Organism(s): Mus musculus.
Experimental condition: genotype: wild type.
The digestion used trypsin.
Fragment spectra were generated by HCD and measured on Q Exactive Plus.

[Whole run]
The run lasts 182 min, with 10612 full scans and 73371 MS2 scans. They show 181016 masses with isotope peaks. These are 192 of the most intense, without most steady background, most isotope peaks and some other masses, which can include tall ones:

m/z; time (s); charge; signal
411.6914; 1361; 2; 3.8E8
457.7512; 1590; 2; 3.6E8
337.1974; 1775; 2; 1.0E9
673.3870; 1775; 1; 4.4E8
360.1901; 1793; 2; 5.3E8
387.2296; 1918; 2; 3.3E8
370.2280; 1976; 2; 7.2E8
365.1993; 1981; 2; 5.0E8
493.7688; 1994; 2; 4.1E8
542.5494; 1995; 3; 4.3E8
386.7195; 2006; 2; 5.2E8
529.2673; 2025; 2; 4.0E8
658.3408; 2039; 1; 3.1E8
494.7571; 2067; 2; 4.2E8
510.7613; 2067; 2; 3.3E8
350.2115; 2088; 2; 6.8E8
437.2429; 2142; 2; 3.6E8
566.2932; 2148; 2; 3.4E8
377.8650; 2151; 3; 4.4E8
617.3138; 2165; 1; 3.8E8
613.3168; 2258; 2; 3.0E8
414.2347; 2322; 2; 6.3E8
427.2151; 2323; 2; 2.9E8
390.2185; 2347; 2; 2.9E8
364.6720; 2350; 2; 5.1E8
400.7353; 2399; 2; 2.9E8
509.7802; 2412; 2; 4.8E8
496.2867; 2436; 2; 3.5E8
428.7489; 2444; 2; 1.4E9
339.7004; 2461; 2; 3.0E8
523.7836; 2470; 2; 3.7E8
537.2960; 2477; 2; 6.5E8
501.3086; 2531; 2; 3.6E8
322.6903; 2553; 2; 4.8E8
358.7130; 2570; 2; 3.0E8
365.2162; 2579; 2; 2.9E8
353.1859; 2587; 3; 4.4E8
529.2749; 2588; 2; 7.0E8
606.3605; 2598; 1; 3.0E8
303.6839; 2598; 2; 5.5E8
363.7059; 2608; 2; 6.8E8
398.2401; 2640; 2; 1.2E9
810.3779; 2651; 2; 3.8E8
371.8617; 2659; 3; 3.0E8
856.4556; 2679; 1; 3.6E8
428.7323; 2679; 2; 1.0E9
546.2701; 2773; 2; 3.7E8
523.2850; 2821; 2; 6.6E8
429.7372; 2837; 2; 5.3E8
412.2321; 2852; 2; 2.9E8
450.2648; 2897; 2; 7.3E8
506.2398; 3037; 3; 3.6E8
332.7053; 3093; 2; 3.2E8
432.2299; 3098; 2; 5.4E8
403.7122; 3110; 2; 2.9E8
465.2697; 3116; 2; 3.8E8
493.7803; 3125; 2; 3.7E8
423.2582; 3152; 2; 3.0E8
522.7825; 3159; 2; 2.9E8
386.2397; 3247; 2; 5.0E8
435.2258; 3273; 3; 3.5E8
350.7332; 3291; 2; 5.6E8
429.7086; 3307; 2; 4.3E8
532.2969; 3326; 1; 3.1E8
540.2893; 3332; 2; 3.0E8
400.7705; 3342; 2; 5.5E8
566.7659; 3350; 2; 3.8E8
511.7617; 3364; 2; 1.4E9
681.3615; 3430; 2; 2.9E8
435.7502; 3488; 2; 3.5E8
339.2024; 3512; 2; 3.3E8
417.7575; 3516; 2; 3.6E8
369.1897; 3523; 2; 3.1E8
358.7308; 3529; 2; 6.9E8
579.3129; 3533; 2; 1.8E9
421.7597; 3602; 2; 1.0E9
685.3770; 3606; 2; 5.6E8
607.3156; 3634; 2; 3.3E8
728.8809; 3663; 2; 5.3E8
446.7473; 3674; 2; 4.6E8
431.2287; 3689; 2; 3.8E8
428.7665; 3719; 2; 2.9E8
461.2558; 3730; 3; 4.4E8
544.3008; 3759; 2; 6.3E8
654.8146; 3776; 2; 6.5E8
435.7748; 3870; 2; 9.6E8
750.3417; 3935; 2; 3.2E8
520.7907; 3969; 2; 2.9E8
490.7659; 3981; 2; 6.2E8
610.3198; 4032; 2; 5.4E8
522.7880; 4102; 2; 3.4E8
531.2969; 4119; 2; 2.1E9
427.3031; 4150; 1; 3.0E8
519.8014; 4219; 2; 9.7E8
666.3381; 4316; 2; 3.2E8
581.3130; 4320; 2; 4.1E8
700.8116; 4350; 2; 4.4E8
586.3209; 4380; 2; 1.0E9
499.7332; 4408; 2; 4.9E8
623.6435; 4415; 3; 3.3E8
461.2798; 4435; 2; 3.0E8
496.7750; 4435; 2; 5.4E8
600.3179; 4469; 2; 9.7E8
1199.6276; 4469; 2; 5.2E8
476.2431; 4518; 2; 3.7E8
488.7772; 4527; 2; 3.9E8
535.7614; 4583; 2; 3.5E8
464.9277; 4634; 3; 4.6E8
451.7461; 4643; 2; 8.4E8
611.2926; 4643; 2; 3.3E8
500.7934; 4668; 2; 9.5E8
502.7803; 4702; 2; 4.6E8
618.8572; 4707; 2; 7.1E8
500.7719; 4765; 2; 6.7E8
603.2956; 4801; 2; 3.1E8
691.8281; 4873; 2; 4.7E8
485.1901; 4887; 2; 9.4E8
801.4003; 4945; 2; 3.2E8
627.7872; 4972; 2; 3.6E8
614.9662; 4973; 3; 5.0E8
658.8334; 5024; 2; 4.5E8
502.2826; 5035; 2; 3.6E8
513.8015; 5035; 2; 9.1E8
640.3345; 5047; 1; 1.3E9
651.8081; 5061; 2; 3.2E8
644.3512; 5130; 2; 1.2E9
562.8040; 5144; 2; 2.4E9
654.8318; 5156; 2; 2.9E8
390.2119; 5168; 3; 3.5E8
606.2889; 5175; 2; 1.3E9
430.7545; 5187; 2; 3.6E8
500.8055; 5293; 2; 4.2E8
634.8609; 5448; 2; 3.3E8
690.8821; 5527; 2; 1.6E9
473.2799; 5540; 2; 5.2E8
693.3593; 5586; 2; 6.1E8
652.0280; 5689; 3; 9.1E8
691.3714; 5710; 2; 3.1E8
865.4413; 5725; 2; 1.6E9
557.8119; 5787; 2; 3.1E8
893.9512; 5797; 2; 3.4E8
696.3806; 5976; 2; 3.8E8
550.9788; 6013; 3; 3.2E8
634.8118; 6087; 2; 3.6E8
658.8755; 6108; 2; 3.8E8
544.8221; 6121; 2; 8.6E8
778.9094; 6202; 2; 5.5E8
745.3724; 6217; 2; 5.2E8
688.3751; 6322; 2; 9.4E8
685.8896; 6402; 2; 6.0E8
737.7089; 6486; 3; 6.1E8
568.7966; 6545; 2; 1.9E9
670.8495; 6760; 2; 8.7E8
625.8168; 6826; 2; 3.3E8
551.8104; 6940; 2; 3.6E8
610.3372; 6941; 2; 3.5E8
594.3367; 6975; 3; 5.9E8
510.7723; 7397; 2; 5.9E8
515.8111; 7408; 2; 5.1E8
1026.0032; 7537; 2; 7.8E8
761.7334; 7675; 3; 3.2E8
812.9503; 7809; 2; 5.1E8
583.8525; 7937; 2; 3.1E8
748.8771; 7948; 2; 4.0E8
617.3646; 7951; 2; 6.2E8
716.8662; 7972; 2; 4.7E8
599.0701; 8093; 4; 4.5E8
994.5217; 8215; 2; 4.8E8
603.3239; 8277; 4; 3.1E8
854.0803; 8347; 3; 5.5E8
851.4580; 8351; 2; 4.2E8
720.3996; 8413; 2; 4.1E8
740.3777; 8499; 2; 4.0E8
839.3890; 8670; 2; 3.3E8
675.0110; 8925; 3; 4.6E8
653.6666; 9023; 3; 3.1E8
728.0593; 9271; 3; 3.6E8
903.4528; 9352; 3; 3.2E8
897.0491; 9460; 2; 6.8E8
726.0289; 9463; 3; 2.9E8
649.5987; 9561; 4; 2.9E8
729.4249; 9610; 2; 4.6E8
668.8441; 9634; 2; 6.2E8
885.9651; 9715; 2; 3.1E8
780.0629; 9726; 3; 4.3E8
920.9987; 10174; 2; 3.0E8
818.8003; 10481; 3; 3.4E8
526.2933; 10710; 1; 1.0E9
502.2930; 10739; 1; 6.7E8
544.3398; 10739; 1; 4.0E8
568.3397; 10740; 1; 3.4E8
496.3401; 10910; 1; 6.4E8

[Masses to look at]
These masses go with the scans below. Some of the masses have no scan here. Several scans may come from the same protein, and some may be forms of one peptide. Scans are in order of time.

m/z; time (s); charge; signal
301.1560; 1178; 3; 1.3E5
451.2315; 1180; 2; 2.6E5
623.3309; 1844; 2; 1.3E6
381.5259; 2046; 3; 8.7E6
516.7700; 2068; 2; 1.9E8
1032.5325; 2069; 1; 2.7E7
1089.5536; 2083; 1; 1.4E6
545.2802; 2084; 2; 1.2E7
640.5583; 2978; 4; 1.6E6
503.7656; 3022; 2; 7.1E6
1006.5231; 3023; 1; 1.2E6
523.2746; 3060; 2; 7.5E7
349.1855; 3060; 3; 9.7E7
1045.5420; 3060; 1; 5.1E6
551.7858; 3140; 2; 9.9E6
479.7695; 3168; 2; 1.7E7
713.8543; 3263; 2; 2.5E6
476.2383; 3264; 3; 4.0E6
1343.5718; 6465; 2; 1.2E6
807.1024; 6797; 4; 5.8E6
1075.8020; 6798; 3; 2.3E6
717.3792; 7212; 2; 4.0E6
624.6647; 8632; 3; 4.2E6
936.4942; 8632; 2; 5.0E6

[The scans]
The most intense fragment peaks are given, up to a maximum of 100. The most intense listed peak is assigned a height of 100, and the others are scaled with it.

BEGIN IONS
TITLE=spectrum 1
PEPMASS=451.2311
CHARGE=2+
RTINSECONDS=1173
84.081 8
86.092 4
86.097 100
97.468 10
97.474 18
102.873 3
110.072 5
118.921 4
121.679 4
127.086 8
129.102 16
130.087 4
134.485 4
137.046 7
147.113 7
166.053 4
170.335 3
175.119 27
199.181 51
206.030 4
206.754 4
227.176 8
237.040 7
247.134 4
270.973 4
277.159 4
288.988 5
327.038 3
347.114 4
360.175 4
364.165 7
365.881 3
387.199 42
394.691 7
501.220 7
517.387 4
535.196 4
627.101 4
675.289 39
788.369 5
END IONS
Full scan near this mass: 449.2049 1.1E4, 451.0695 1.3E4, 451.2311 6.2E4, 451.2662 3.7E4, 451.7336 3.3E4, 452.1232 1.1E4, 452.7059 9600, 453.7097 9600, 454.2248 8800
Annotated peaks: 147.113 (y(1)), 364.165 (y(3)), 501.220 (y(4)), 675.289 (y(6)), 788.369 (y(7)), 394.691 (y(7)(2+)), 227.176 (b(2)), 129.102 (y(1)-H2O), 130.087 (y(1)-NH3), 199.181 (a(2)), 84.081 (imm K-NH3), 86.097 (imm L/I), 110.072 (imm H)
Putative IDs:
1. IISSHGC[Carbamidomethyl]K | 95%
Source protein: Sodium/potassium-transporting ATPase subunit alpha-2 (Atp1a2, Q6PIE5)

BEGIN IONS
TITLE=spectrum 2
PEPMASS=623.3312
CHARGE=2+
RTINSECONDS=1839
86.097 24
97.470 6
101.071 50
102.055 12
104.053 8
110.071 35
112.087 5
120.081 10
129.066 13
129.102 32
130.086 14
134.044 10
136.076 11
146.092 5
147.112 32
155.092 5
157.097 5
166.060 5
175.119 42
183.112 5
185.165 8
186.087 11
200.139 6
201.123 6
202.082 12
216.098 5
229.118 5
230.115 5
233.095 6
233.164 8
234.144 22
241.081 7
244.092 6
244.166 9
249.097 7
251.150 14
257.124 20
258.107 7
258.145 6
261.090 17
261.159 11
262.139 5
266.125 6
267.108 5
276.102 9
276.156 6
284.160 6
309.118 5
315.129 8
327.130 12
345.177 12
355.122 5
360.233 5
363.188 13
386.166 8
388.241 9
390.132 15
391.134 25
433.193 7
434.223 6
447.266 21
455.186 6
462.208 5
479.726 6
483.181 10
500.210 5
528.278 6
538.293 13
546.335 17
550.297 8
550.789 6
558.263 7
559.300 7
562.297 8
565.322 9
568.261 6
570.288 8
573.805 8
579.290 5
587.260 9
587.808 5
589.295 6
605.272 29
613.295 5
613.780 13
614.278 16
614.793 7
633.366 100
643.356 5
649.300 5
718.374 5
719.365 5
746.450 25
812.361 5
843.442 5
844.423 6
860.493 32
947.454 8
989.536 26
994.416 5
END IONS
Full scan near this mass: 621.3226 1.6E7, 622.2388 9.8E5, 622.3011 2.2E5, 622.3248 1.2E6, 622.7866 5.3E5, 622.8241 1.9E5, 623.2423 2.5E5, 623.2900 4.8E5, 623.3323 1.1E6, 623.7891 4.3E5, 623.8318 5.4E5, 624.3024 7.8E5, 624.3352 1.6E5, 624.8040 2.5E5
Annotated peaks: 175.119 (y(1)), 360.233 (y(2)), 447.266 (y(3)), 546.335 (y(4)), 633.366 (y(5)), 746.450 (y(6)), 860.493 (y(7)), 989.536 (y(8)), 559.300 (y(9)(2+)), 587.808 (y(10)(2+)), 129.066 (b(2)), 257.124 (b(3)), 386.166 (b(4)), 500.210 (b(5)), 613.295 (b(6)), 550.297 (y(9)-H2O(2+)), 550.789 (y(9)-NH3(2+)), 483.181 (b(5)-NH3), 101.071 (a(2)), 315.129 (internal-GQE), 86.097 (imm L/I), 102.055 (imm E), 112.087 (imm R-NH3)
Putative IDs:
1. AGQENISVSK[Carbamidomethyl]R | 90%
Source protein: Sodium/potassium-transporting ATPase subunit alpha-2 (Atp1a2, Q6PIE5)

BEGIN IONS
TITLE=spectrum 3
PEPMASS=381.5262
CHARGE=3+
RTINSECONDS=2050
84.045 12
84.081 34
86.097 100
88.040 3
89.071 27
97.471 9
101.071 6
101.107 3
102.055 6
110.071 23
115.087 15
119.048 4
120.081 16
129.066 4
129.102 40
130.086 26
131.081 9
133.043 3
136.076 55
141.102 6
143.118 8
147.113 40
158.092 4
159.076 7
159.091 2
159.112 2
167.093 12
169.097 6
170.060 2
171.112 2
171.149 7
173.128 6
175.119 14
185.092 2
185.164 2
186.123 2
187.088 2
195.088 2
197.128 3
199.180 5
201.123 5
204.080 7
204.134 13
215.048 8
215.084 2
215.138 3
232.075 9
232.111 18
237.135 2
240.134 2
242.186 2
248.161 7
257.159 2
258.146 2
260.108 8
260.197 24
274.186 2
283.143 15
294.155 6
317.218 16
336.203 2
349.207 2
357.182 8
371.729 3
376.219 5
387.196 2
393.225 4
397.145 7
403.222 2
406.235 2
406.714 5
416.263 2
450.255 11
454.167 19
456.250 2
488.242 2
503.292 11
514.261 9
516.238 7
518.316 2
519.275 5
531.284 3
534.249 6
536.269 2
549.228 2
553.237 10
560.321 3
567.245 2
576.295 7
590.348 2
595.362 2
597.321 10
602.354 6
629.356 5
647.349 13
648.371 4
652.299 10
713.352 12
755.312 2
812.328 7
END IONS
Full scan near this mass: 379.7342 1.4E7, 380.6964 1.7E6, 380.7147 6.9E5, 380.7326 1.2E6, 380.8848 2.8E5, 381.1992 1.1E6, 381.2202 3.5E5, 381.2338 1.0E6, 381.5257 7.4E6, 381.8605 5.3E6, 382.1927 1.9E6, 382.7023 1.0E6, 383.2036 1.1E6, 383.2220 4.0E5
Annotated peaks: 147.113 (y(1)), 260.197 (y(2)), 519.275 (y(4)), 576.295 (y(5)), 713.352 (y(6)), 357.182 (y(6)(2+)), 406.714 (y(7)(2+)), 456.250 (y(8)(2+)), 536.269 (y(9)(2+)), 232.075 (b(2)), 129.102 (y(1)-H2O), 130.086 (y(1)-NH3), 242.186 (y(2)-H2O), 204.080 (a(2)), 294.155 (internal-VHG), 336.203 (internal-VVH), 393.225 (internal-VVHG), 454.167 (internal-HGSD[Carbamidomethyl]), 84.081 (imm K-NH3), 86.097 (imm L/I), 101.107 (imm K), 110.071 (imm H), 133.043 (imm C(cam))
Putative IDs:
1. AC[Carbamidomethyl]VVHGSD[Carbamidomethyl]LK | 40%
2. AC[Carbamidomethyl]VVH[Carbamidomethyl]GSDLK | 30%
The fragments leave the site open.
Source protein: Sodium/potassium-transporting ATPase subunit alpha-2 (Atp1a2, Q6PIE5) (or a close relative), if the peptide is right

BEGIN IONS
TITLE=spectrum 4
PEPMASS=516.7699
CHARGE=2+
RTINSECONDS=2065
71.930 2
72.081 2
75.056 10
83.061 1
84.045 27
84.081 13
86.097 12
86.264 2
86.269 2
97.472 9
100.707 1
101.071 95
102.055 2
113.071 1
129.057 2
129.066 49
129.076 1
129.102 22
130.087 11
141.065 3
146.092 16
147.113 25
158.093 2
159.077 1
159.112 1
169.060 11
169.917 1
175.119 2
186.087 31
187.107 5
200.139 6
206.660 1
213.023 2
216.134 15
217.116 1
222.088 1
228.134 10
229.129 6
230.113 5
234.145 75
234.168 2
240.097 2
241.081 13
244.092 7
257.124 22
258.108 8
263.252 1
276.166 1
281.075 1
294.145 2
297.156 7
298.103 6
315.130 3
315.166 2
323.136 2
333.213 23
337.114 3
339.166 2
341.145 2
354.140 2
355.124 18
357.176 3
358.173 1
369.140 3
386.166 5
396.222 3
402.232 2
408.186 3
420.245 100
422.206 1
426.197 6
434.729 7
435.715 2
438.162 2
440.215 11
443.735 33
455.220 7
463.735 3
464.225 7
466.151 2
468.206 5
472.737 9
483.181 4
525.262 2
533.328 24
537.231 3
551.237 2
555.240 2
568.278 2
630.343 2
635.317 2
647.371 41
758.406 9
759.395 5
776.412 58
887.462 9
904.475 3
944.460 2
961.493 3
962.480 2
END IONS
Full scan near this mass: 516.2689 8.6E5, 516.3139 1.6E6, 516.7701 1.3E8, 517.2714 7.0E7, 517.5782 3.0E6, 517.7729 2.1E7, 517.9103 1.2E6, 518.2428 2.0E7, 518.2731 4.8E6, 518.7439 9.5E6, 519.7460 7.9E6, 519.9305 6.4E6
Compared with scan 2, the neutral mass is about 213.12 Da lighter. Recurring here: that scan's b(2), b(3) and b(4). Shifted by that mass: scan 2's y(2) to 147.113 (y(1) here), y(3) to 234.145 (y(2) here), y(4) to 333.213 (y(3) here), y(5) to 420.245 (y(4) here), y(6) to 533.328 (y(5) here).
Annotated peaks: 147.113 (y(1)), 234.145 (y(2)), 333.213 (y(3)), 420.245 (y(4)), 533.328 (y(5)), 647.371 (y(6)), 776.412 (y(7)), 904.475 (y(8)), 961.493 (y(9)), 129.066 (b(2)), 257.124 (b(3)), 386.166 (b(4)), 129.102 (y(1)-H2O), 130.087 (y(1)-NH3), 216.134 (y(2)-H2O), 217.116 (y(2)-NH3), 402.232 (y(4)-H2O), 630.343 (y(6)-NH3), 758.406 (y(7)-H2O), 443.735 (y(8)-H2O(2+)), 944.460 (y(9)-NH3), 472.737 (y(9)-NH3(2+)), 240.097 (b(3)-NH3), 369.140 (b(4)-NH3), 483.181 (b(5)-NH3), 101.071 (a(2)), 229.129 (a(3)), 358.173 (a(4)), 158.093 (internal-GQ-CO), 159.112 (internal-SV-CO), 186.087 (internal-GQ), 187.107 (internal-SV), 200.139 (internal-NI-CO), 228.134 (internal-NI), 230.113 (internal-QE-CO), 244.092 (internal-EN), 258.108 (internal-QE), 297.156 (internal-NIS-H2O), 315.130 (internal-GQE), 315.166 (internal-NIS), 339.166 (internal-ENI-H2O), 357.176 (internal-ENI), 72.081 (imm V), 84.045 (imm E-H2O), 84.081 (imm K-NH3), 86.097 (imm L/I), 102.055 (imm E)
Putative IDs:
1. AGQENISVSK | 99%
Source protein: Sodium/potassium-transporting ATPase subunit alpha-2 (Atp1a2, Q6PIE5)

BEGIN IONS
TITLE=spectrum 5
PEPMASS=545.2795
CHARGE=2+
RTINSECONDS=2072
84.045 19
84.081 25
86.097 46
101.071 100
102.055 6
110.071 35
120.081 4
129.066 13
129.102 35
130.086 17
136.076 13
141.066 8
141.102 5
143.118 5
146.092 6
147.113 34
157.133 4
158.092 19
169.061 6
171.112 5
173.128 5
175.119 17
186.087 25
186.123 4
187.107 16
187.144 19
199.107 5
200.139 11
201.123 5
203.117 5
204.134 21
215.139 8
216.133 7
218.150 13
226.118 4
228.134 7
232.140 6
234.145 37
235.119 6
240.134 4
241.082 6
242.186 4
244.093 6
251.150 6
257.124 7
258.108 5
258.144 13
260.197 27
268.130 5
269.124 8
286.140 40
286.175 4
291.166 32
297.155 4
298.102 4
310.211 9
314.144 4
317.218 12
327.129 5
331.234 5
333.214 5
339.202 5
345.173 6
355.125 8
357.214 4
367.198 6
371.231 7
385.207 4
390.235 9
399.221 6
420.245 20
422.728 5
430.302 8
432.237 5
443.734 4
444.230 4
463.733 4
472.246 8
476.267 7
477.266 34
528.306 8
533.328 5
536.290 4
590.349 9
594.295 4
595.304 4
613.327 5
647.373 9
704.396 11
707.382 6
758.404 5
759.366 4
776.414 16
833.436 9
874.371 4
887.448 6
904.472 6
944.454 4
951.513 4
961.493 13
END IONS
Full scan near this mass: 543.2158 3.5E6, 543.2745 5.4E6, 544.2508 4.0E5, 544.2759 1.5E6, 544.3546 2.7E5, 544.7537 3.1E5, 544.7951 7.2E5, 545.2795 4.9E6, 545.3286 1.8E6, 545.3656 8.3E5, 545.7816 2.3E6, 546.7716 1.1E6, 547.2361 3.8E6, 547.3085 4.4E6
Relative to scan 4, the neutral mass is about 57.02 Da heavier. The peaks in common include scan 4's y(2), y(3), y(4), y(5), y(6), y(7), y(8) and y(9). Moved by the same mass: scan 4's b(2) to 186.087, b(3) to 314.144.
Annotated peaks: 147.113 (y(1)), 234.145 (y(2)), 333.214 (y(3)), 420.245 (y(4)), 533.328 (y(5)), 647.373 (y(6)), 776.414 (y(7)), 904.472 (y(8)), 961.493 (y(9)), 129.066 (b(1)), 186.087 (b(2)), 314.144 (b(3)), 129.102 (y(1)-H2O), 130.086 (y(1)-NH3), 216.133 (y(2)-H2O), 758.404 (y(7)-H2O), 887.448 (y(8)-NH3), 443.734 (y(8)-H2O(2+)), 444.230 (y(8)-NH3(2+)), 472.246 (y(9)-H2O(2+)), 101.071 (a(1)), 158.092 (a(2)), 84.045 (imm E-H2O), 84.081 (imm K-NH3), 86.097 (imm L/I), 102.055 (imm E)
Putative IDs:
1. [Carbamidomethyl]-AGQENISVSK | 85%
Source protein: Sodium/potassium-transporting ATPase subunit alpha-2 (Atp1a2, Q6PIE5)

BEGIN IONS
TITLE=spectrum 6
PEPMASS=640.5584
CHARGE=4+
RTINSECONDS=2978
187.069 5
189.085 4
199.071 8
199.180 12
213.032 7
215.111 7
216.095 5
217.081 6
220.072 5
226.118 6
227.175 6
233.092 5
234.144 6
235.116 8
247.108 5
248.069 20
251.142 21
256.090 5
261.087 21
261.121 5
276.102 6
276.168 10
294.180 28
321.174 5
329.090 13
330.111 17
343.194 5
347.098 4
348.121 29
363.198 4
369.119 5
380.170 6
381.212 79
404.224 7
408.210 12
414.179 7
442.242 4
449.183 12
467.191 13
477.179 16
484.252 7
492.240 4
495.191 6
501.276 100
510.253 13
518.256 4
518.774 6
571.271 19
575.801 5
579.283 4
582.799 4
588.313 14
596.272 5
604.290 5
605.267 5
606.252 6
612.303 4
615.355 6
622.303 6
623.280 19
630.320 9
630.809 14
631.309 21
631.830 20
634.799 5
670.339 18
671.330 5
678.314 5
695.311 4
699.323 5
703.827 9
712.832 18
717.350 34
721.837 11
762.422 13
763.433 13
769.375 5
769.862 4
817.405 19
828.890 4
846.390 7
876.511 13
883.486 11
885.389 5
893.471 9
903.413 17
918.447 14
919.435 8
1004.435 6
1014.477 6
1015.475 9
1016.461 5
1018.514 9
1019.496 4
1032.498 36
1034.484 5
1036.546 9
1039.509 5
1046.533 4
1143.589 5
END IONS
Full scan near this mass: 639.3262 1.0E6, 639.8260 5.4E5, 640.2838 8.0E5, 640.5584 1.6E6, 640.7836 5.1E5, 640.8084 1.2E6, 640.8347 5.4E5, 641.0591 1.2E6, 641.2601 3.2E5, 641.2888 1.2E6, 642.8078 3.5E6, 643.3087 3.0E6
Annotated peaks: 276.168 (y(2)), 404.224 (y(3)), 501.276 (y(4)), 251.142 (y(4)(2+)), 630.320 (y(5)), 717.350 (y(6)), 846.390 (y(7)), 903.413 (y(8)), 227.175 (b(2)), 634.799 (b(11)(2+)), 678.314 (b(12)(2+)), 721.837 (b(13)(2+)), 828.890 (b(15)(2+)), 484.252 (y(4)-NH3), 612.303 (y(5)-H2O), 712.832 (b(13)-H2O(2+)), 769.375 (b(14)-H2O(2+)), 769.862 (b(14)-NH3(2+)), 199.180 (a(2)), 343.194 (internal-KVD)
Putative IDs:
1. IISSH[Carbamidomethyl]GC[Carbamidomethyl]KVDNSSLTGESEPQTR | 30%
2. IISSHGC[Carbamidomethyl]K[Carbamidomethyl]VDNSSLTGESEPQTR | 20%
3. [Carbamidomethyl]-IISSHGC[Carbamidomethyl]KVDNSSLTGESEPQTR | 20%
The fragments leave the site open.
Source protein: Sodium/potassium-transporting ATPase subunit alpha-2 (Atp1a2, Q6PIE5), if the peptide is right

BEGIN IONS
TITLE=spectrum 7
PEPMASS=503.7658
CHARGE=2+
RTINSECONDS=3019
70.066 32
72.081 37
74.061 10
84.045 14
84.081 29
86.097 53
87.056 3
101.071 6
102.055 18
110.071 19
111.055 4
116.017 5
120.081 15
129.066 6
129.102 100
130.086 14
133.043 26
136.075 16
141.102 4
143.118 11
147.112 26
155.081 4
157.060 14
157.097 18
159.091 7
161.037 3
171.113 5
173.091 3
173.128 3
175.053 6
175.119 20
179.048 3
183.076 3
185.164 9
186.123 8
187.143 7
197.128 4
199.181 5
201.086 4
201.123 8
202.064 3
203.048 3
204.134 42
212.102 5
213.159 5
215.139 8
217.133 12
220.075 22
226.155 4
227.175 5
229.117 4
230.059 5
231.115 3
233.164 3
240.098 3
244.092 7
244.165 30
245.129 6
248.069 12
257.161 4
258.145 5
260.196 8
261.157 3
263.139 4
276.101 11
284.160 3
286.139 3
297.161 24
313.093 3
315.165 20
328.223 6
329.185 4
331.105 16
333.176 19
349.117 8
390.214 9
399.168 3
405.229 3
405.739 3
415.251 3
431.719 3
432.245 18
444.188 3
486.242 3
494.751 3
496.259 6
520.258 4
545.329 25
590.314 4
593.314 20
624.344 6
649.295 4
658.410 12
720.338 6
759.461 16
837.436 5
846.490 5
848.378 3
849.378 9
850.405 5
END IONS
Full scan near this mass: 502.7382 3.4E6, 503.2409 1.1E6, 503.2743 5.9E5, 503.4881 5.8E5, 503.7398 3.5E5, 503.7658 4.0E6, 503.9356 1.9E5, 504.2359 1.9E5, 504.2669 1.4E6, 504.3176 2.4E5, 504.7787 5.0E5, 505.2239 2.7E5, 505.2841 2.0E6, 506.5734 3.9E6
Annotated peaks: 147.112 (y(1)), 204.134 (y(2)), 333.176 (y(3)), 432.245 (y(4)), 545.329 (y(5)), 658.410 (y(6)), 759.461 (y(7)), 846.490 (y(8)), 248.069 (b(2)), 349.117 (b(3)), 129.102 (y(1)-H2O), 130.086 (y(1)-NH3), 186.123 (y(2)-H2O), 315.165 (y(3)-H2O), 230.059 (b(2)-H2O), 331.105 (b(3)-H2O), 444.188 (b(4)-H2O), 133.043 (a(1)), 220.075 (a(2)), 286.139 (internal-VQ[Deamidated]G), 328.223 (internal-TIL), 415.251 (internal-STIL), 72.081 (imm V), 74.061 (imm T), 84.081 (imm K-NH3), 86.097 (imm L/I)
Putative IDs:
1. C[Carbamidomethyl]STILVQ[Deamidated]GK | 99%
Source protein: Sodium/potassium-transporting ATPase subunit alpha-2 (Atp1a2, Q6PIE5)

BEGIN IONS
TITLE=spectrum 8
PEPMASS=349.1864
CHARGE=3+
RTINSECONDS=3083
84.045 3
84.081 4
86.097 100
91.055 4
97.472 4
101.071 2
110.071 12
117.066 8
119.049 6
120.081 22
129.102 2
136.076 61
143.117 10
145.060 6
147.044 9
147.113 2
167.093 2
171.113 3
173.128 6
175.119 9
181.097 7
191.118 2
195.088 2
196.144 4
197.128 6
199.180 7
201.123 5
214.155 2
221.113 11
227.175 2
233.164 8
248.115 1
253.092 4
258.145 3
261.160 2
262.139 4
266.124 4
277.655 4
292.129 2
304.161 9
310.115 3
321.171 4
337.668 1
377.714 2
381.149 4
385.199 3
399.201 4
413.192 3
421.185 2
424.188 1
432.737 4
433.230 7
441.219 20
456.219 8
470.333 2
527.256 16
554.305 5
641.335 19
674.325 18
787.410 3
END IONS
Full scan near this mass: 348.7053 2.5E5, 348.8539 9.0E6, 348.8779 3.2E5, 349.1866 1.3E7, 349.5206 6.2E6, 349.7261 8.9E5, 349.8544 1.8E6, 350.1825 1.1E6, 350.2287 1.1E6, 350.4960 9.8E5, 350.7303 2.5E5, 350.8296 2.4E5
Annotated peaks: 175.119 (y(1)), 304.161 (y(2)), 441.219 (y(3)), 221.113 (y(3)(2+)), 554.305 (y(4)), 277.655 (y(4)(2+)), 641.335 (y(5)), 321.171 (y(5)(2+)), 377.714 (y(6)(2+)), 292.129 (b(2)), 432.737 (y(7)-H2O(2+)), 433.230 (y(7)-NH3(2+)), 173.128 (internal-LS-CO), 201.123 (internal-LS), 84.045 (imm E-H2O), 86.097 (imm L/I), 101.071 (imm Q), 110.071 (imm H), 136.076 (imm Y)
Putative IDs:
1. YQLSIHER | 99%
Source protein: Sodium/potassium-transporting ATPase subunit alpha-2 (Atp1a2, Q6PIE5)

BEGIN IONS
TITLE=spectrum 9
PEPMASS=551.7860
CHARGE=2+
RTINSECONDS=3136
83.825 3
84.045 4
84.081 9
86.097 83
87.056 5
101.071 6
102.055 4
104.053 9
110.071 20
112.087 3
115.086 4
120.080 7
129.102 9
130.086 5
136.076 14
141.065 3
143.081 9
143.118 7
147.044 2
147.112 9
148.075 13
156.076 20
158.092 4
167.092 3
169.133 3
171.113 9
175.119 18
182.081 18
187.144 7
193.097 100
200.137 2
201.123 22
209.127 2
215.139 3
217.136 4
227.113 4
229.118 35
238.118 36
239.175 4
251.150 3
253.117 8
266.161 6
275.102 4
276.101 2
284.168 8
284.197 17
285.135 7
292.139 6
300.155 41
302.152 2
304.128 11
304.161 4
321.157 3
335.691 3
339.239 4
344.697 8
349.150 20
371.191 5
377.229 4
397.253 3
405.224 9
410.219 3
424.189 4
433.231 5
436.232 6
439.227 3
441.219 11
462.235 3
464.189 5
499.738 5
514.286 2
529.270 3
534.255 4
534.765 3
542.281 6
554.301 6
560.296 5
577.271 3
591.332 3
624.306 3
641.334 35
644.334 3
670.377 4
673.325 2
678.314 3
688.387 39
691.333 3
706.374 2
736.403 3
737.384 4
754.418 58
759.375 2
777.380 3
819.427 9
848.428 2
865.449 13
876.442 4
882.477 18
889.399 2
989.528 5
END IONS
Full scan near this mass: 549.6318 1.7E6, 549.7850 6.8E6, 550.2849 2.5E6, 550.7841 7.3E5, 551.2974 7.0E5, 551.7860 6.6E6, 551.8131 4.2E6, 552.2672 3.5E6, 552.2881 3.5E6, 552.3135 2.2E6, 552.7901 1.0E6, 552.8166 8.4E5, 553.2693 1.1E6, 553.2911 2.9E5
Against scan 8, the neutral mass is about 57.02 Da heavier. The peaks in common include that scan's y(1), y(2), y(3), y(4) and y(5). Shifted by that mass: scan 8's b(2) to 349.150.
Annotated peaks: 175.119 (y(1)), 304.161 (y(2)), 441.219 (y(3)), 554.301 (y(4)), 641.334 (y(5)), 754.418 (y(6)), 882.477 (y(7)), 349.150 (b(2)), 462.235 (b(3)), 158.092 (y(1)-NH3), 424.189 (y(3)-NH3), 624.306 (y(5)-NH3), 736.403 (y(6)-H2O), 865.449 (y(7)-NH3), 433.231 (y(7)-NH3(2+)), 644.334 (b(5)-H2O), 193.097 (a(1)), 321.157 (a(2)), 201.123 (internal-LS), 251.150 (internal-IH), 84.045 (imm E-H2O), 86.097 (imm L/I), 101.071 (imm Q), 102.055 (imm E), 110.071 (imm H), 112.087 (imm R-NH3), 136.076 (imm Y)
Putative IDs:
1. [Carbamidomethyl]-YQLSIHER | 90%
Source protein: Sodium/potassium-transporting ATPase subunit alpha-2 (Atp1a2, Q6PIE5)

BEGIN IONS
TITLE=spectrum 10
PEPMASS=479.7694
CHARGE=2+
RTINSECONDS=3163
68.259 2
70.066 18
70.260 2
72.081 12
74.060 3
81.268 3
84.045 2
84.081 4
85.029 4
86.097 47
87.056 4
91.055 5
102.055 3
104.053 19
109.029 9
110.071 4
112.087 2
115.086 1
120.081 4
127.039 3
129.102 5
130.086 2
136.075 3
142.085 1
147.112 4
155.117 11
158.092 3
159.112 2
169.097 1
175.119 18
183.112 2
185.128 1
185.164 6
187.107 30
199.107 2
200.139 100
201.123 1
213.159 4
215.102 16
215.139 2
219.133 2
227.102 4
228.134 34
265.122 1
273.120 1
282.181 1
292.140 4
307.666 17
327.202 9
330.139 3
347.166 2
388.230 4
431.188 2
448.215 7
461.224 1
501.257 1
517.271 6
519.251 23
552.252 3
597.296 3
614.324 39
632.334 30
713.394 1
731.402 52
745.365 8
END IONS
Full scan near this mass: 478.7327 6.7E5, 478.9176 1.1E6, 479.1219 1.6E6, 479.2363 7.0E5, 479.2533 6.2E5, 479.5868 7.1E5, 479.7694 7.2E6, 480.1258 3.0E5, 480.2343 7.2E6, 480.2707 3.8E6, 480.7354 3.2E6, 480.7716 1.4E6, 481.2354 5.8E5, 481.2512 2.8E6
Annotated peaks: 175.119 (y(1)), 347.166 (y(3)), 448.215 (y(4)), 519.251 (y(5)), 632.334 (y(6)), 731.402 (y(7)), 228.134 (b(2)), 327.202 (b(3)), 158.092 (y(1)-NH3), 273.120 (y(2)-NH3), 330.139 (y(3)-NH3), 431.188 (y(4)-NH3), 614.324 (y(6)-H2O), 307.666 (y(6)-H2O(2+)), 713.394 (y(7)-H2O), 87.056 (a(1)), 200.139 (a(2)), 185.128 (internal-IA), 185.164 (internal-IV-CO), 213.159 (internal-IV), 72.081 (imm V), 74.060 (imm T), 86.097 (imm L/I), 112.087 (imm R-NH3)
Putative IDs:
1. [Carbamidomethyl]-GIVIATGDR | 70%
Source protein: Sodium/potassium-transporting ATPase subunit alpha-2 (Atp1a2, Q6PIE5), if the peptide is right

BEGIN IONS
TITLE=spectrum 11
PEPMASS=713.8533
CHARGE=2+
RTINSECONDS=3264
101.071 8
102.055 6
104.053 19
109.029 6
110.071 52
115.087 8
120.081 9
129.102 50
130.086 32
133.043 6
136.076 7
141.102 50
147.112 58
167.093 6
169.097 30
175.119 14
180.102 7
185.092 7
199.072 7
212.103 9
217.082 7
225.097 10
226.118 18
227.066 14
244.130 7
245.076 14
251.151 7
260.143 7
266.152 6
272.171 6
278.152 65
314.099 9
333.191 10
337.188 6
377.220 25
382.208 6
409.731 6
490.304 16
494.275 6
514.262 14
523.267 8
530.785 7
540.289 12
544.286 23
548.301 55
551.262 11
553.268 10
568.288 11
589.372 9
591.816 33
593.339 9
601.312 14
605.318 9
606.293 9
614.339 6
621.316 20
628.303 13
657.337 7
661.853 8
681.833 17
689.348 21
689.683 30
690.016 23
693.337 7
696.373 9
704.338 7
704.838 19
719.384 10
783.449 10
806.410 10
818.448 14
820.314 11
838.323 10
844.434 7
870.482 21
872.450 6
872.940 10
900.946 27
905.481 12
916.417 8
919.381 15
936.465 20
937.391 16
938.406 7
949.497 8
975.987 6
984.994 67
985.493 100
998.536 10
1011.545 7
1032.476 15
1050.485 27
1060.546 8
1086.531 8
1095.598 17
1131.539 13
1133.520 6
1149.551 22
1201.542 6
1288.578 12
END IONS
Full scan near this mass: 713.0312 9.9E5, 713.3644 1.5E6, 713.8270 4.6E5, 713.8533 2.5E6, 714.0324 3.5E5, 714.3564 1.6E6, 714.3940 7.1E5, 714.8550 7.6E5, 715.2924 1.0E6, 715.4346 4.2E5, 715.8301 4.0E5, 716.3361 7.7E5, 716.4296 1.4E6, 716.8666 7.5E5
Annotated peaks: 147.112 (y(1)), 278.152 (y(2)), 377.220 (y(3)), 490.304 (y(4)), 589.372 (y(5)), 783.449 (y(6)), 870.482 (y(7)), 998.536 (y(8)), 1095.598 (y(9)), 548.301 (y(9)(2+)), 591.816 (y(10)(2+)), 245.076 (b(2)), 838.323 (b(7)), 937.391 (b(8)), 1050.485 (b(9)), 1149.551 (b(10)), 129.102 (y(1)-H2O), 130.086 (y(1)-NH3), 260.143 (y(2)-H2O), 227.066 (b(2)-H2O), 314.099 (b(3)-H2O), 820.314 (b(7)-H2O), 919.381 (b(8)-H2O), 1032.476 (b(9)-H2O), 1131.539 (b(10)-H2O), 102.055 (a(1)), 217.082 (a(2)), 704.838 (parent-H2O(2+)), 606.293 (internal-PQSH[Carbamidomethyl]V), 719.384 (internal-PQSH[Carbamidomethyl]VL), 101.071 (imm Q), 104.053 (imm M), 110.071 (imm H)
Putative IDs:
1. EDSPQSH[Carbamidomethyl]VLVMK | 90%
Source protein: Sodium/potassium-transporting ATPase subunit alpha-2 (Atp1a2, Q6PIE5)

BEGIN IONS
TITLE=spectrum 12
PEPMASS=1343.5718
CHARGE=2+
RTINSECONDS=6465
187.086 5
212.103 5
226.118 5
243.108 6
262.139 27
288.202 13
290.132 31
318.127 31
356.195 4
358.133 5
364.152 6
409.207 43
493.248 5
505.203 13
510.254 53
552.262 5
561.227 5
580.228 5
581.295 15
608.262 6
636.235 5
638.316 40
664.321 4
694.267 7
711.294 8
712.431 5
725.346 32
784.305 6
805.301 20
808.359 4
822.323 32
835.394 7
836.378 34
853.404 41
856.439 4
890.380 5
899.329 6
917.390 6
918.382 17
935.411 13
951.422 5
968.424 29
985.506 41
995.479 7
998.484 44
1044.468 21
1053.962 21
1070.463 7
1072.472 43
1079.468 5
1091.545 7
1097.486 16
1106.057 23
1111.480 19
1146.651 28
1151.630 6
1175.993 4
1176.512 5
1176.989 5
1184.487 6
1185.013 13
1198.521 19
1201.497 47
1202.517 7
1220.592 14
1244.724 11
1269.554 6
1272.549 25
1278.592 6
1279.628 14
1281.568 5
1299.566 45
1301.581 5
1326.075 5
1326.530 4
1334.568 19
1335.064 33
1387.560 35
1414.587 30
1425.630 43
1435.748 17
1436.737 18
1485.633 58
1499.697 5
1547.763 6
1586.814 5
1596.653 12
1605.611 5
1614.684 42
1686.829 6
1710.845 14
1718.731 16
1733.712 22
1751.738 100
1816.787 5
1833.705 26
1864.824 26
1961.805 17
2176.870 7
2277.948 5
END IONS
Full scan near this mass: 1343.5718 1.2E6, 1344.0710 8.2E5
Annotated peaks: 262.139 (y(2)), 409.207 (y(3)), 510.254 (y(4)), 581.295 (y(5)), 638.316 (y(6)), 725.346 (y(7)), 853.404 (y(8)), 968.424 (y(9)), 1097.486 (y(10)), 1198.521 (y(11)), 1299.566 (y(12)), 1414.587 (y(13)), 1485.633 (y(14)), 1614.684 (y(15)), 1751.738 (y(16)), 1864.824 (y(17)), 1053.962 (y(19)(2+)), 1111.480 (y(20)(2+)), 1185.013 (y(21)(2+)), 318.127 (b(2)), 580.228 (b(4)), 694.267 (b(5)), 822.323 (b(6)), 935.411 (b(7)), 1072.472 (b(8)), 1201.497 (b(9)), 1272.549 (b(10)), 1387.560 (b(11)), 1718.731 (b(14)), 1833.705 (b(15)), 917.390 (b(15)(2+)), 1961.805 (b(16)), 2176.870 (b(19)), 2277.948 (b(20)), 835.394 (y(8)-H2O), 836.378 (y(8)-NH3), 951.422 (y(9)-NH3), 1079.468 (y(10)-H2O), 1281.568 (y(12)-H2O), 1596.653 (y(15)-H2O), 1733.712 (y(16)-H2O), 1175.993 (y(21)-H2O(2+)), 1176.512 (y(21)-NH3(2+)), 1269.554 (y(22)-NH3(2+)), 805.301 (b(6)-NH3), 918.382 (b(7)-NH3), 1184.487 (b(9)-NH3), 290.132 (a(2)), 1044.468 (a(8)), 1334.568 (parent-H2O(2+)), 1335.064 (parent-NH3(2+)), 243.108 (internal-NQ), 356.195 (internal-NQI), 358.133 (internal-DNQ), 364.152 (internal-TFD), 505.203 (internal-FDNQ)
Putative IDs:
1. MWFDNQIHEADTTEDQSGATFDK | 99%
Source protein: Sodium/potassium-transporting ATPase subunit alpha-2 (Atp1a2, Q6PIE5)

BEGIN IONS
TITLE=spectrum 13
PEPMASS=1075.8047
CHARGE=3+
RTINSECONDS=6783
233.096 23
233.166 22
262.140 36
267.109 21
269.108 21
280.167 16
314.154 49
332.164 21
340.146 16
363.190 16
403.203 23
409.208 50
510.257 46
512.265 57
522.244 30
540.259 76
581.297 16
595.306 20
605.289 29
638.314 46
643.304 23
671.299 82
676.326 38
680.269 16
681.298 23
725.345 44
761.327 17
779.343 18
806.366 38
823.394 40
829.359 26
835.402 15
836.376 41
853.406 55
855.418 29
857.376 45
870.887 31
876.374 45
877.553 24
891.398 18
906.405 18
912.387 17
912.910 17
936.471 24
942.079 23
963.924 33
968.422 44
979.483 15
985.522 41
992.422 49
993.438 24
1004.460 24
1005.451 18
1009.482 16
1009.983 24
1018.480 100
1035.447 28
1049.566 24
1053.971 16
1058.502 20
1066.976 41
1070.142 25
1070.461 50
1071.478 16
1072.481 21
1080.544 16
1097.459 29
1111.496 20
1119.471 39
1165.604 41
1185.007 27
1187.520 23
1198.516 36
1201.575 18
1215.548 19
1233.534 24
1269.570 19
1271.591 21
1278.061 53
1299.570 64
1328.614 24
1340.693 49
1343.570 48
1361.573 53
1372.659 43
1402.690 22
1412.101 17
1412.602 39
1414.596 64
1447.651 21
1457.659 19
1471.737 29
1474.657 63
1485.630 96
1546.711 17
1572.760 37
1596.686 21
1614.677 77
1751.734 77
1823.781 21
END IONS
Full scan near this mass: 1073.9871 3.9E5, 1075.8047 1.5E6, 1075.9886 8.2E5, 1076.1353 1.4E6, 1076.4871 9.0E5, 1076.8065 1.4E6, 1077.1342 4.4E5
Compared with scan 12, this peptide measures about 539.26 Da heavier. Recurring here: that scan's y(12), y(13), y(14), y(15), y(16), y(19)(2+), y(20)(2+) and y(21)(2+). Shifted by that mass: that scan's b(2) to 857.376 (b(7) here), b(4) to 1119.471 (b(9) here), b(5) to 1233.534 (b(10) here), b(6) to 1361.573 (b(11) here), b(7) to 1474.657 (b(12) here).
Annotated peaks: 262.140 (y(2)), 409.208 (y(3)), 510.257 (y(4)), 581.297 (y(5)), 638.314 (y(6)), 725.345 (y(7)), 853.406 (y(8)), 968.422 (y(9)), 1097.459 (y(10)), 1198.516 (y(11)), 1299.570 (y(12)), 1414.596 (y(13)), 1485.630 (y(14)), 1614.677 (y(15)), 1751.734 (y(16)), 876.374 (y(16)(2+)), 1053.971 (y(19)(2+)), 1111.496 (y(20)(2+)), 1185.007 (y(21)(2+)), 1278.061 (y(22)(2+)), 1343.570 (y(23)(2+)), 1412.101 (y(24)(2+)), 233.096 (b(2)), 332.164 (b(3)), 403.203 (b(4)), 540.259 (b(5)), 671.299 (b(6)), 857.376 (b(7)), 1004.460 (b(8)), 1119.471 (b(9)), 1233.534 (b(10)), 1361.573 (b(11)), 681.298 (b(11)(2+)), 1474.657 (b(12)), 806.366 (b(13)(2+)), 870.887 (b(14)(2+)), 906.405 (b(15)(2+)), 963.924 (b(16)(2+)), 835.402 (y(8)-H2O), 836.376 (y(8)-NH3), 1596.686 (y(15)-H2O), 314.154 (b(3)-H2O), 522.244 (b(5)-H2O), 1005.451 (b(17)-H2O(2+)), 512.265 (a(5)), 643.304 (a(6)), 1070.142 (parent-NH3(3+)), 267.109 (internal-HE), 269.108 (internal-HM), 340.146 (internal-AHM), 1412.602 (y(24)(2+) M+1)
Putative IDs:
1. MTVAHMWFDNQIHEADTTEDQSGATFDK | 99%
Source protein: Sodium/potassium-transporting ATPase subunit alpha-2 (Atp1a2, Q6PIE5)
Likely also present: DPNDHTVC[Carbamidomethyl]YLLFANQSEK/2 at m/z 1075.99, with 363.190 (y(3)), 605.289 (y(5)), 676.326 (y(6)), 823.394 (y(7)), 1049.566 (y(9)), 1372.659 (y(11))

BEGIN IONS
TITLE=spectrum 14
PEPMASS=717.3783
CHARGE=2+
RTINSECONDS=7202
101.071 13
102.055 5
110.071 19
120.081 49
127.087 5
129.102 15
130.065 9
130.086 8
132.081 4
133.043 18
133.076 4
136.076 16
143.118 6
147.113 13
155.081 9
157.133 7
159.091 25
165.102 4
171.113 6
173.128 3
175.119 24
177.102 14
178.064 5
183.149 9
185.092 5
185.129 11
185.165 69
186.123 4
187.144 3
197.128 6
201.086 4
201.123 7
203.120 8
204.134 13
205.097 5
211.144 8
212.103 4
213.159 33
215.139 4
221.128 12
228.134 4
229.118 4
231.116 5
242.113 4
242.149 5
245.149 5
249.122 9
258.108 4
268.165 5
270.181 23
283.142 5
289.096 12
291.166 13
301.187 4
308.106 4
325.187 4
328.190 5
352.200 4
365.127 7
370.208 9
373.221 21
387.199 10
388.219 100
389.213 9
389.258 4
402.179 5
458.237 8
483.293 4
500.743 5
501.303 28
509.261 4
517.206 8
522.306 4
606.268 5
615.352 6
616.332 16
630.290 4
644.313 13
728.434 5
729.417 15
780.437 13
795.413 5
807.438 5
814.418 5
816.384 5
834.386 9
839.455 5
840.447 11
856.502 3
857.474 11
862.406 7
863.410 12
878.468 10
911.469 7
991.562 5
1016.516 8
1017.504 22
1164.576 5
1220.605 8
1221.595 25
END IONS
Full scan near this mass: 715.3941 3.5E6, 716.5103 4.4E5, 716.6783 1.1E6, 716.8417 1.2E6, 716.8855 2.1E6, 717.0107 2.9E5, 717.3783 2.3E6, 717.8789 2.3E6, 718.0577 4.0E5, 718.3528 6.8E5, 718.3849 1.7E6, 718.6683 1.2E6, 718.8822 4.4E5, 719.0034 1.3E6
Annotated peaks: 147.113 (y(1)), 204.134 (y(2)), 291.166 (y(3)), 388.219 (y(4)), 501.303 (y(5)), 616.332 (y(6)), 729.417 (y(7)), 857.474 (y(8)), 1017.504 (y(9)), 509.261 (y(9)(2+)), 1164.576 (y(10)), 1221.595 (y(11)), 213.159 (b(2)), 270.181 (b(3)), 129.102 (y(1)-H2O), 130.086 (y(1)-NH3), 186.123 (y(2)-H2O), 370.208 (y(4)-H2O), 483.293 (y(5)-H2O), 839.455 (y(8)-H2O), 840.447 (y(8)-NH3), 500.743 (y(9)-NH3(2+)), 185.165 (a(2)), 143.118 (internal-LG-CO), 171.113 (internal-LG), 177.102 (internal-GF-CO), 183.149 (internal-LP-CO), 185.092 (internal-PS), 201.123 (internal-LN[Deamidated]-CO), 205.097 (internal-GF), 211.144 (internal-LP), 229.118 (internal-LN[Deamidated]), 242.113 (internal-PSG), 242.149 (internal-QL), 289.096 (internal-C[Carbamidomethyl]Q), 308.106 (internal-FC[Carbamidomethyl]), 365.127 (internal-GFC[Carbamidomethyl]), 402.179 (internal-C[Carbamidomethyl]QL), 517.206 (internal-C[Carbamidomethyl]QLN[Deamidated]), 101.071 (imm Q), 120.081 (imm F), 133.043 (imm C(cam))
Putative IDs:
1. VLGFC[Carbamidomethyl]QLN[Deamidated]LPSGK | 98%
Source protein: Sodium/potassium-transporting ATPase subunit alpha-2 (Atp1a2, Q6PIE5)

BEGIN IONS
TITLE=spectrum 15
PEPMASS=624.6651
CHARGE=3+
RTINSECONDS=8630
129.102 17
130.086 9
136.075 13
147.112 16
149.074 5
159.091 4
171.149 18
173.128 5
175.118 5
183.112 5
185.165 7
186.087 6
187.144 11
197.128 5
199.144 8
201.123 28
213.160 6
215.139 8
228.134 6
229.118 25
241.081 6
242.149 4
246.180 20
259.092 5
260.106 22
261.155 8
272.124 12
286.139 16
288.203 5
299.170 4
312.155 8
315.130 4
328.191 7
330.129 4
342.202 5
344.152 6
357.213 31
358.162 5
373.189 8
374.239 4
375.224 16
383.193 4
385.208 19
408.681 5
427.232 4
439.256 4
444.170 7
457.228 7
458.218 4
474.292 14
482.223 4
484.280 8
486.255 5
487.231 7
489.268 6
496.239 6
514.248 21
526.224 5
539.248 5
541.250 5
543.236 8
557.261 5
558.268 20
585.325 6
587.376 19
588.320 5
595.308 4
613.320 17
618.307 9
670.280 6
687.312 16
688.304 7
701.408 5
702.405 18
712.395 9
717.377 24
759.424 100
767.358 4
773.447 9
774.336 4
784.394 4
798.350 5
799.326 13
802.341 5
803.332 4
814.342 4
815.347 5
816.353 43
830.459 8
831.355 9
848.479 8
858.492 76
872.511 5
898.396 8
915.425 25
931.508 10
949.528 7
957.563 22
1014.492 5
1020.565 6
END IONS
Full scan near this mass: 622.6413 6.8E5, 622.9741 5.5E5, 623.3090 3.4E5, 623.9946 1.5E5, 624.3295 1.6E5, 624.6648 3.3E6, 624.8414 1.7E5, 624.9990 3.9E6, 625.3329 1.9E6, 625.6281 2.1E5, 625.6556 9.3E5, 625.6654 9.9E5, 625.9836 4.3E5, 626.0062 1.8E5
Annotated peaks: 147.112 (y(1)), 246.180 (y(2)), 375.224 (y(3)), 474.292 (y(4)), 587.376 (y(5)), 702.405 (y(6)), 759.424 (y(7)), 858.492 (y(8)), 957.563 (y(9)), 260.106 (b(2)), 373.189 (b(3)), 487.231 (b(4)), 558.268 (b(5)), 687.312 (b(6)), 816.353 (b(7)), 915.425 (b(8)), 1014.492 (b(9)), 129.102 (y(1)-H2O), 130.086 (y(1)-NH3), 357.213 (y(3)-H2O), 670.280 (b(6)-NH3), 798.350 (b(7)-H2O), 799.326 (b(7)-NH3), 898.396 (b(8)-NH3), 171.149 (internal-VV-CO), 185.165 (internal-LV-CO), 186.087 (internal-NA), 199.144 (internal-VV), 201.123 (internal-EV-CO), 213.160 (internal-LV), 228.134 (internal-IN), 229.118 (internal-EV), 241.081 (internal-EE-H2O), 242.149 (internal-QI), 259.092 (internal-EE), 272.124 (internal-VGD), 286.139 (internal-GDL), 299.170 (internal-INA), 315.130 (internal-NAE), 330.129 (internal-AEE), 342.202 (internal-LVE), 358.162 (internal-EEV), 385.208 (internal-VGDL), 427.232 (internal-QINA), 444.170 (internal-NAEE), 457.228 (internal-EEVV)
Putative IDs:
1. MQINAEEVVVGDLVEVK | 99%
Source protein: Sodium/potassium-transporting ATPase subunit alpha-2 (Atp1a2, Q6PIE5)

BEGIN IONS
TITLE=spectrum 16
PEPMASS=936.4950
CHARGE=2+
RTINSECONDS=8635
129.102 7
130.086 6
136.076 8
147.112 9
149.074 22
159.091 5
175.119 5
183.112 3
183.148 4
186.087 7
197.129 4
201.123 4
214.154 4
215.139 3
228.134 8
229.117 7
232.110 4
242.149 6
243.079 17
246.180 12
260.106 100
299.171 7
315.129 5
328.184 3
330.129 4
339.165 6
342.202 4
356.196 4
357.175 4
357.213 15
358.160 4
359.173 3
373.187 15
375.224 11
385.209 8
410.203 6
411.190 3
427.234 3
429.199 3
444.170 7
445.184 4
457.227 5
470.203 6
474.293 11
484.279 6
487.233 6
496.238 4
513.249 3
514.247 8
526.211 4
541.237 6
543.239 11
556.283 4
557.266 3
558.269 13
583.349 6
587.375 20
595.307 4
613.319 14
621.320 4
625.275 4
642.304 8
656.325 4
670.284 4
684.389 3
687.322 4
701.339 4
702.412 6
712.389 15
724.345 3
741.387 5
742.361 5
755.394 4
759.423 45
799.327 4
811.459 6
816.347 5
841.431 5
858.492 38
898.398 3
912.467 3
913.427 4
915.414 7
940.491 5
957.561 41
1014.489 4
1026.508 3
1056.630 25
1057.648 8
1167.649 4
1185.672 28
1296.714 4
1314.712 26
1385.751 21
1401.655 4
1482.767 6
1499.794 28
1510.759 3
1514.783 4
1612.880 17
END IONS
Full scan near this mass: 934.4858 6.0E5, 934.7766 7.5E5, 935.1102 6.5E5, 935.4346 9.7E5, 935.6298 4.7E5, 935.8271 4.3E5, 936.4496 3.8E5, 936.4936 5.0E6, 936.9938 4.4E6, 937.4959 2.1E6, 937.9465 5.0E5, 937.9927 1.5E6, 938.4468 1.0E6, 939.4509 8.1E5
Same neutral mass as scan 15, in a different charge state and at about the same time. Shared peaks include scan 15's y(1), y(2), y(3), y(4), y(5), y(7), y(8) and y(9).
Annotated peaks: 147.112 (y(1)), 246.180 (y(2)), 375.224 (y(3)), 474.293 (y(4)), 587.375 (y(5)), 759.423 (y(7)), 858.492 (y(8)), 957.561 (y(9)), 1056.630 (y(10)), 1185.672 (y(11)), 1314.712 (y(12)), 1385.751 (y(13)), 1499.794 (y(14)), 1612.880 (y(15)), 260.106 (b(2)), 373.187 (b(3)), 487.233 (b(4)), 558.269 (b(5)), 816.347 (b(7)), 1014.489 (b(9)), 129.102 (y(1)-H2O), 130.086 (y(1)-NH3), 357.213 (y(3)-H2O), 684.389 (y(6)-H2O), 1167.649 (y(11)-H2O), 1296.714 (y(12)-H2O), 1482.767 (y(14)-NH3), 243.079 (b(2)-NH3), 470.203 (b(4)-NH3), 670.284 (b(6)-NH3), 799.327 (b(7)-NH3), 898.398 (b(8)-NH3), 232.110 (a(2)), 186.087 (internal-NA), 201.123 (internal-EV-CO), 214.154 (internal-QI-CO), 228.134 (internal-IN), 229.117 (internal-EV), 242.149 (internal-QI), 299.171 (internal-INA), 315.129 (internal-NAE), 328.184 (internal-EVV), 330.129 (internal-AEE), 342.202 (internal-LVE), 358.160 (internal-EEV), 385.209 (internal-VGDL), 429.199 (internal-AEEV), 444.170 (internal-NAEE), 457.227 (internal-EEVV)
Putative IDs:
1. MQINAEEVVVGDLVEVK | 99%
Source protein: Sodium/potassium-transporting ATPase subunit alpha-2 (Atp1a2, Q6PIE5)

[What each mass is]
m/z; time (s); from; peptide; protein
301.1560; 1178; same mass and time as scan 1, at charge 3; IISSHGC[Carbamidomethyl]K; Atp1a2
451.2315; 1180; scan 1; IISSHGC[Carbamidomethyl]K; Atp1a2
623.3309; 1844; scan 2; AGQENISVSK[Carbamidomethyl]R; Atp1a2
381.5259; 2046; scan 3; AC[Carbamidomethyl]VVHGSD[Carbamidomethyl]LK (only a guess); Atp1a2 (or a close relative), if the peptide is right
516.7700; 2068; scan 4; AGQENISVSK; Atp1a2
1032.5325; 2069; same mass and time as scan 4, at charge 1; AGQENISVSK; Atp1a2
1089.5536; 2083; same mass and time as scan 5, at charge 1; [Carbamidomethyl]-AGQENISVSK; Atp1a2
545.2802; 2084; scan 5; [Carbamidomethyl]-AGQENISVSK; Atp1a2
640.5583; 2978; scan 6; IISSH[Carbamidomethyl]GC[Carbamidomethyl]KVDNSSLTGESEPQTR (only a guess); Atp1a2, if the peptide is right
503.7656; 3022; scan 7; C[Carbamidomethyl]STILVQ[Deamidated]GK; Atp1a2
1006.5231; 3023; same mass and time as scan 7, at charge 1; C[Carbamidomethyl]STILVQ[Deamidated]GK; Atp1a2
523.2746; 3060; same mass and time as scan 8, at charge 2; YQLSIHER; Atp1a2
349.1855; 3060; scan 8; YQLSIHER; Atp1a2
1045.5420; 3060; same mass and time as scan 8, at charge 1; YQLSIHER; Atp1a2
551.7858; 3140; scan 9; [Carbamidomethyl]-YQLSIHER; Atp1a2
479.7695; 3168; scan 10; [Carbamidomethyl]-GIVIATGDR (uncertain); Atp1a2, if the peptide is right
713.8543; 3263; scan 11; EDSPQSH[Carbamidomethyl]VLVMK; Atp1a2
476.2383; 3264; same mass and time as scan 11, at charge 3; EDSPQSH[Carbamidomethyl]VLVMK; Atp1a2
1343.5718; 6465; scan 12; MWFDNQIHEADTTEDQSGATFDK; Atp1a2
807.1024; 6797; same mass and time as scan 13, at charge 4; MTVAHMWFDNQIHEADTTEDQSGATFDK; Atp1a2
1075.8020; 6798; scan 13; MTVAHMWFDNQIHEADTTEDQSGATFDK; Atp1a2
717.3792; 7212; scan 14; VLGFC[Carbamidomethyl]QLN[Deamidated]LPSGK; Atp1a2
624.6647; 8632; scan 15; MQINAEEVVVGDLVEVK; Atp1a2
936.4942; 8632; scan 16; MQINAEEVVVGDLVEVK; Atp1a2

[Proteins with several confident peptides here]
- Scans 1, 2, 4, 5, 7, 8, 9, 11, 12, 13, 14, 15 and 16: 10 peptides of Sodium/potassium-transporting ATPase subunit alpha-2 (Atp1a2, Q6PIE5). These scans cover residues 176-192, 203-210, 384-411, 433-443, 486-505, 515-523 and 549-561 of its 1020 residues. Scans 3, 6 and 10 may belong here too.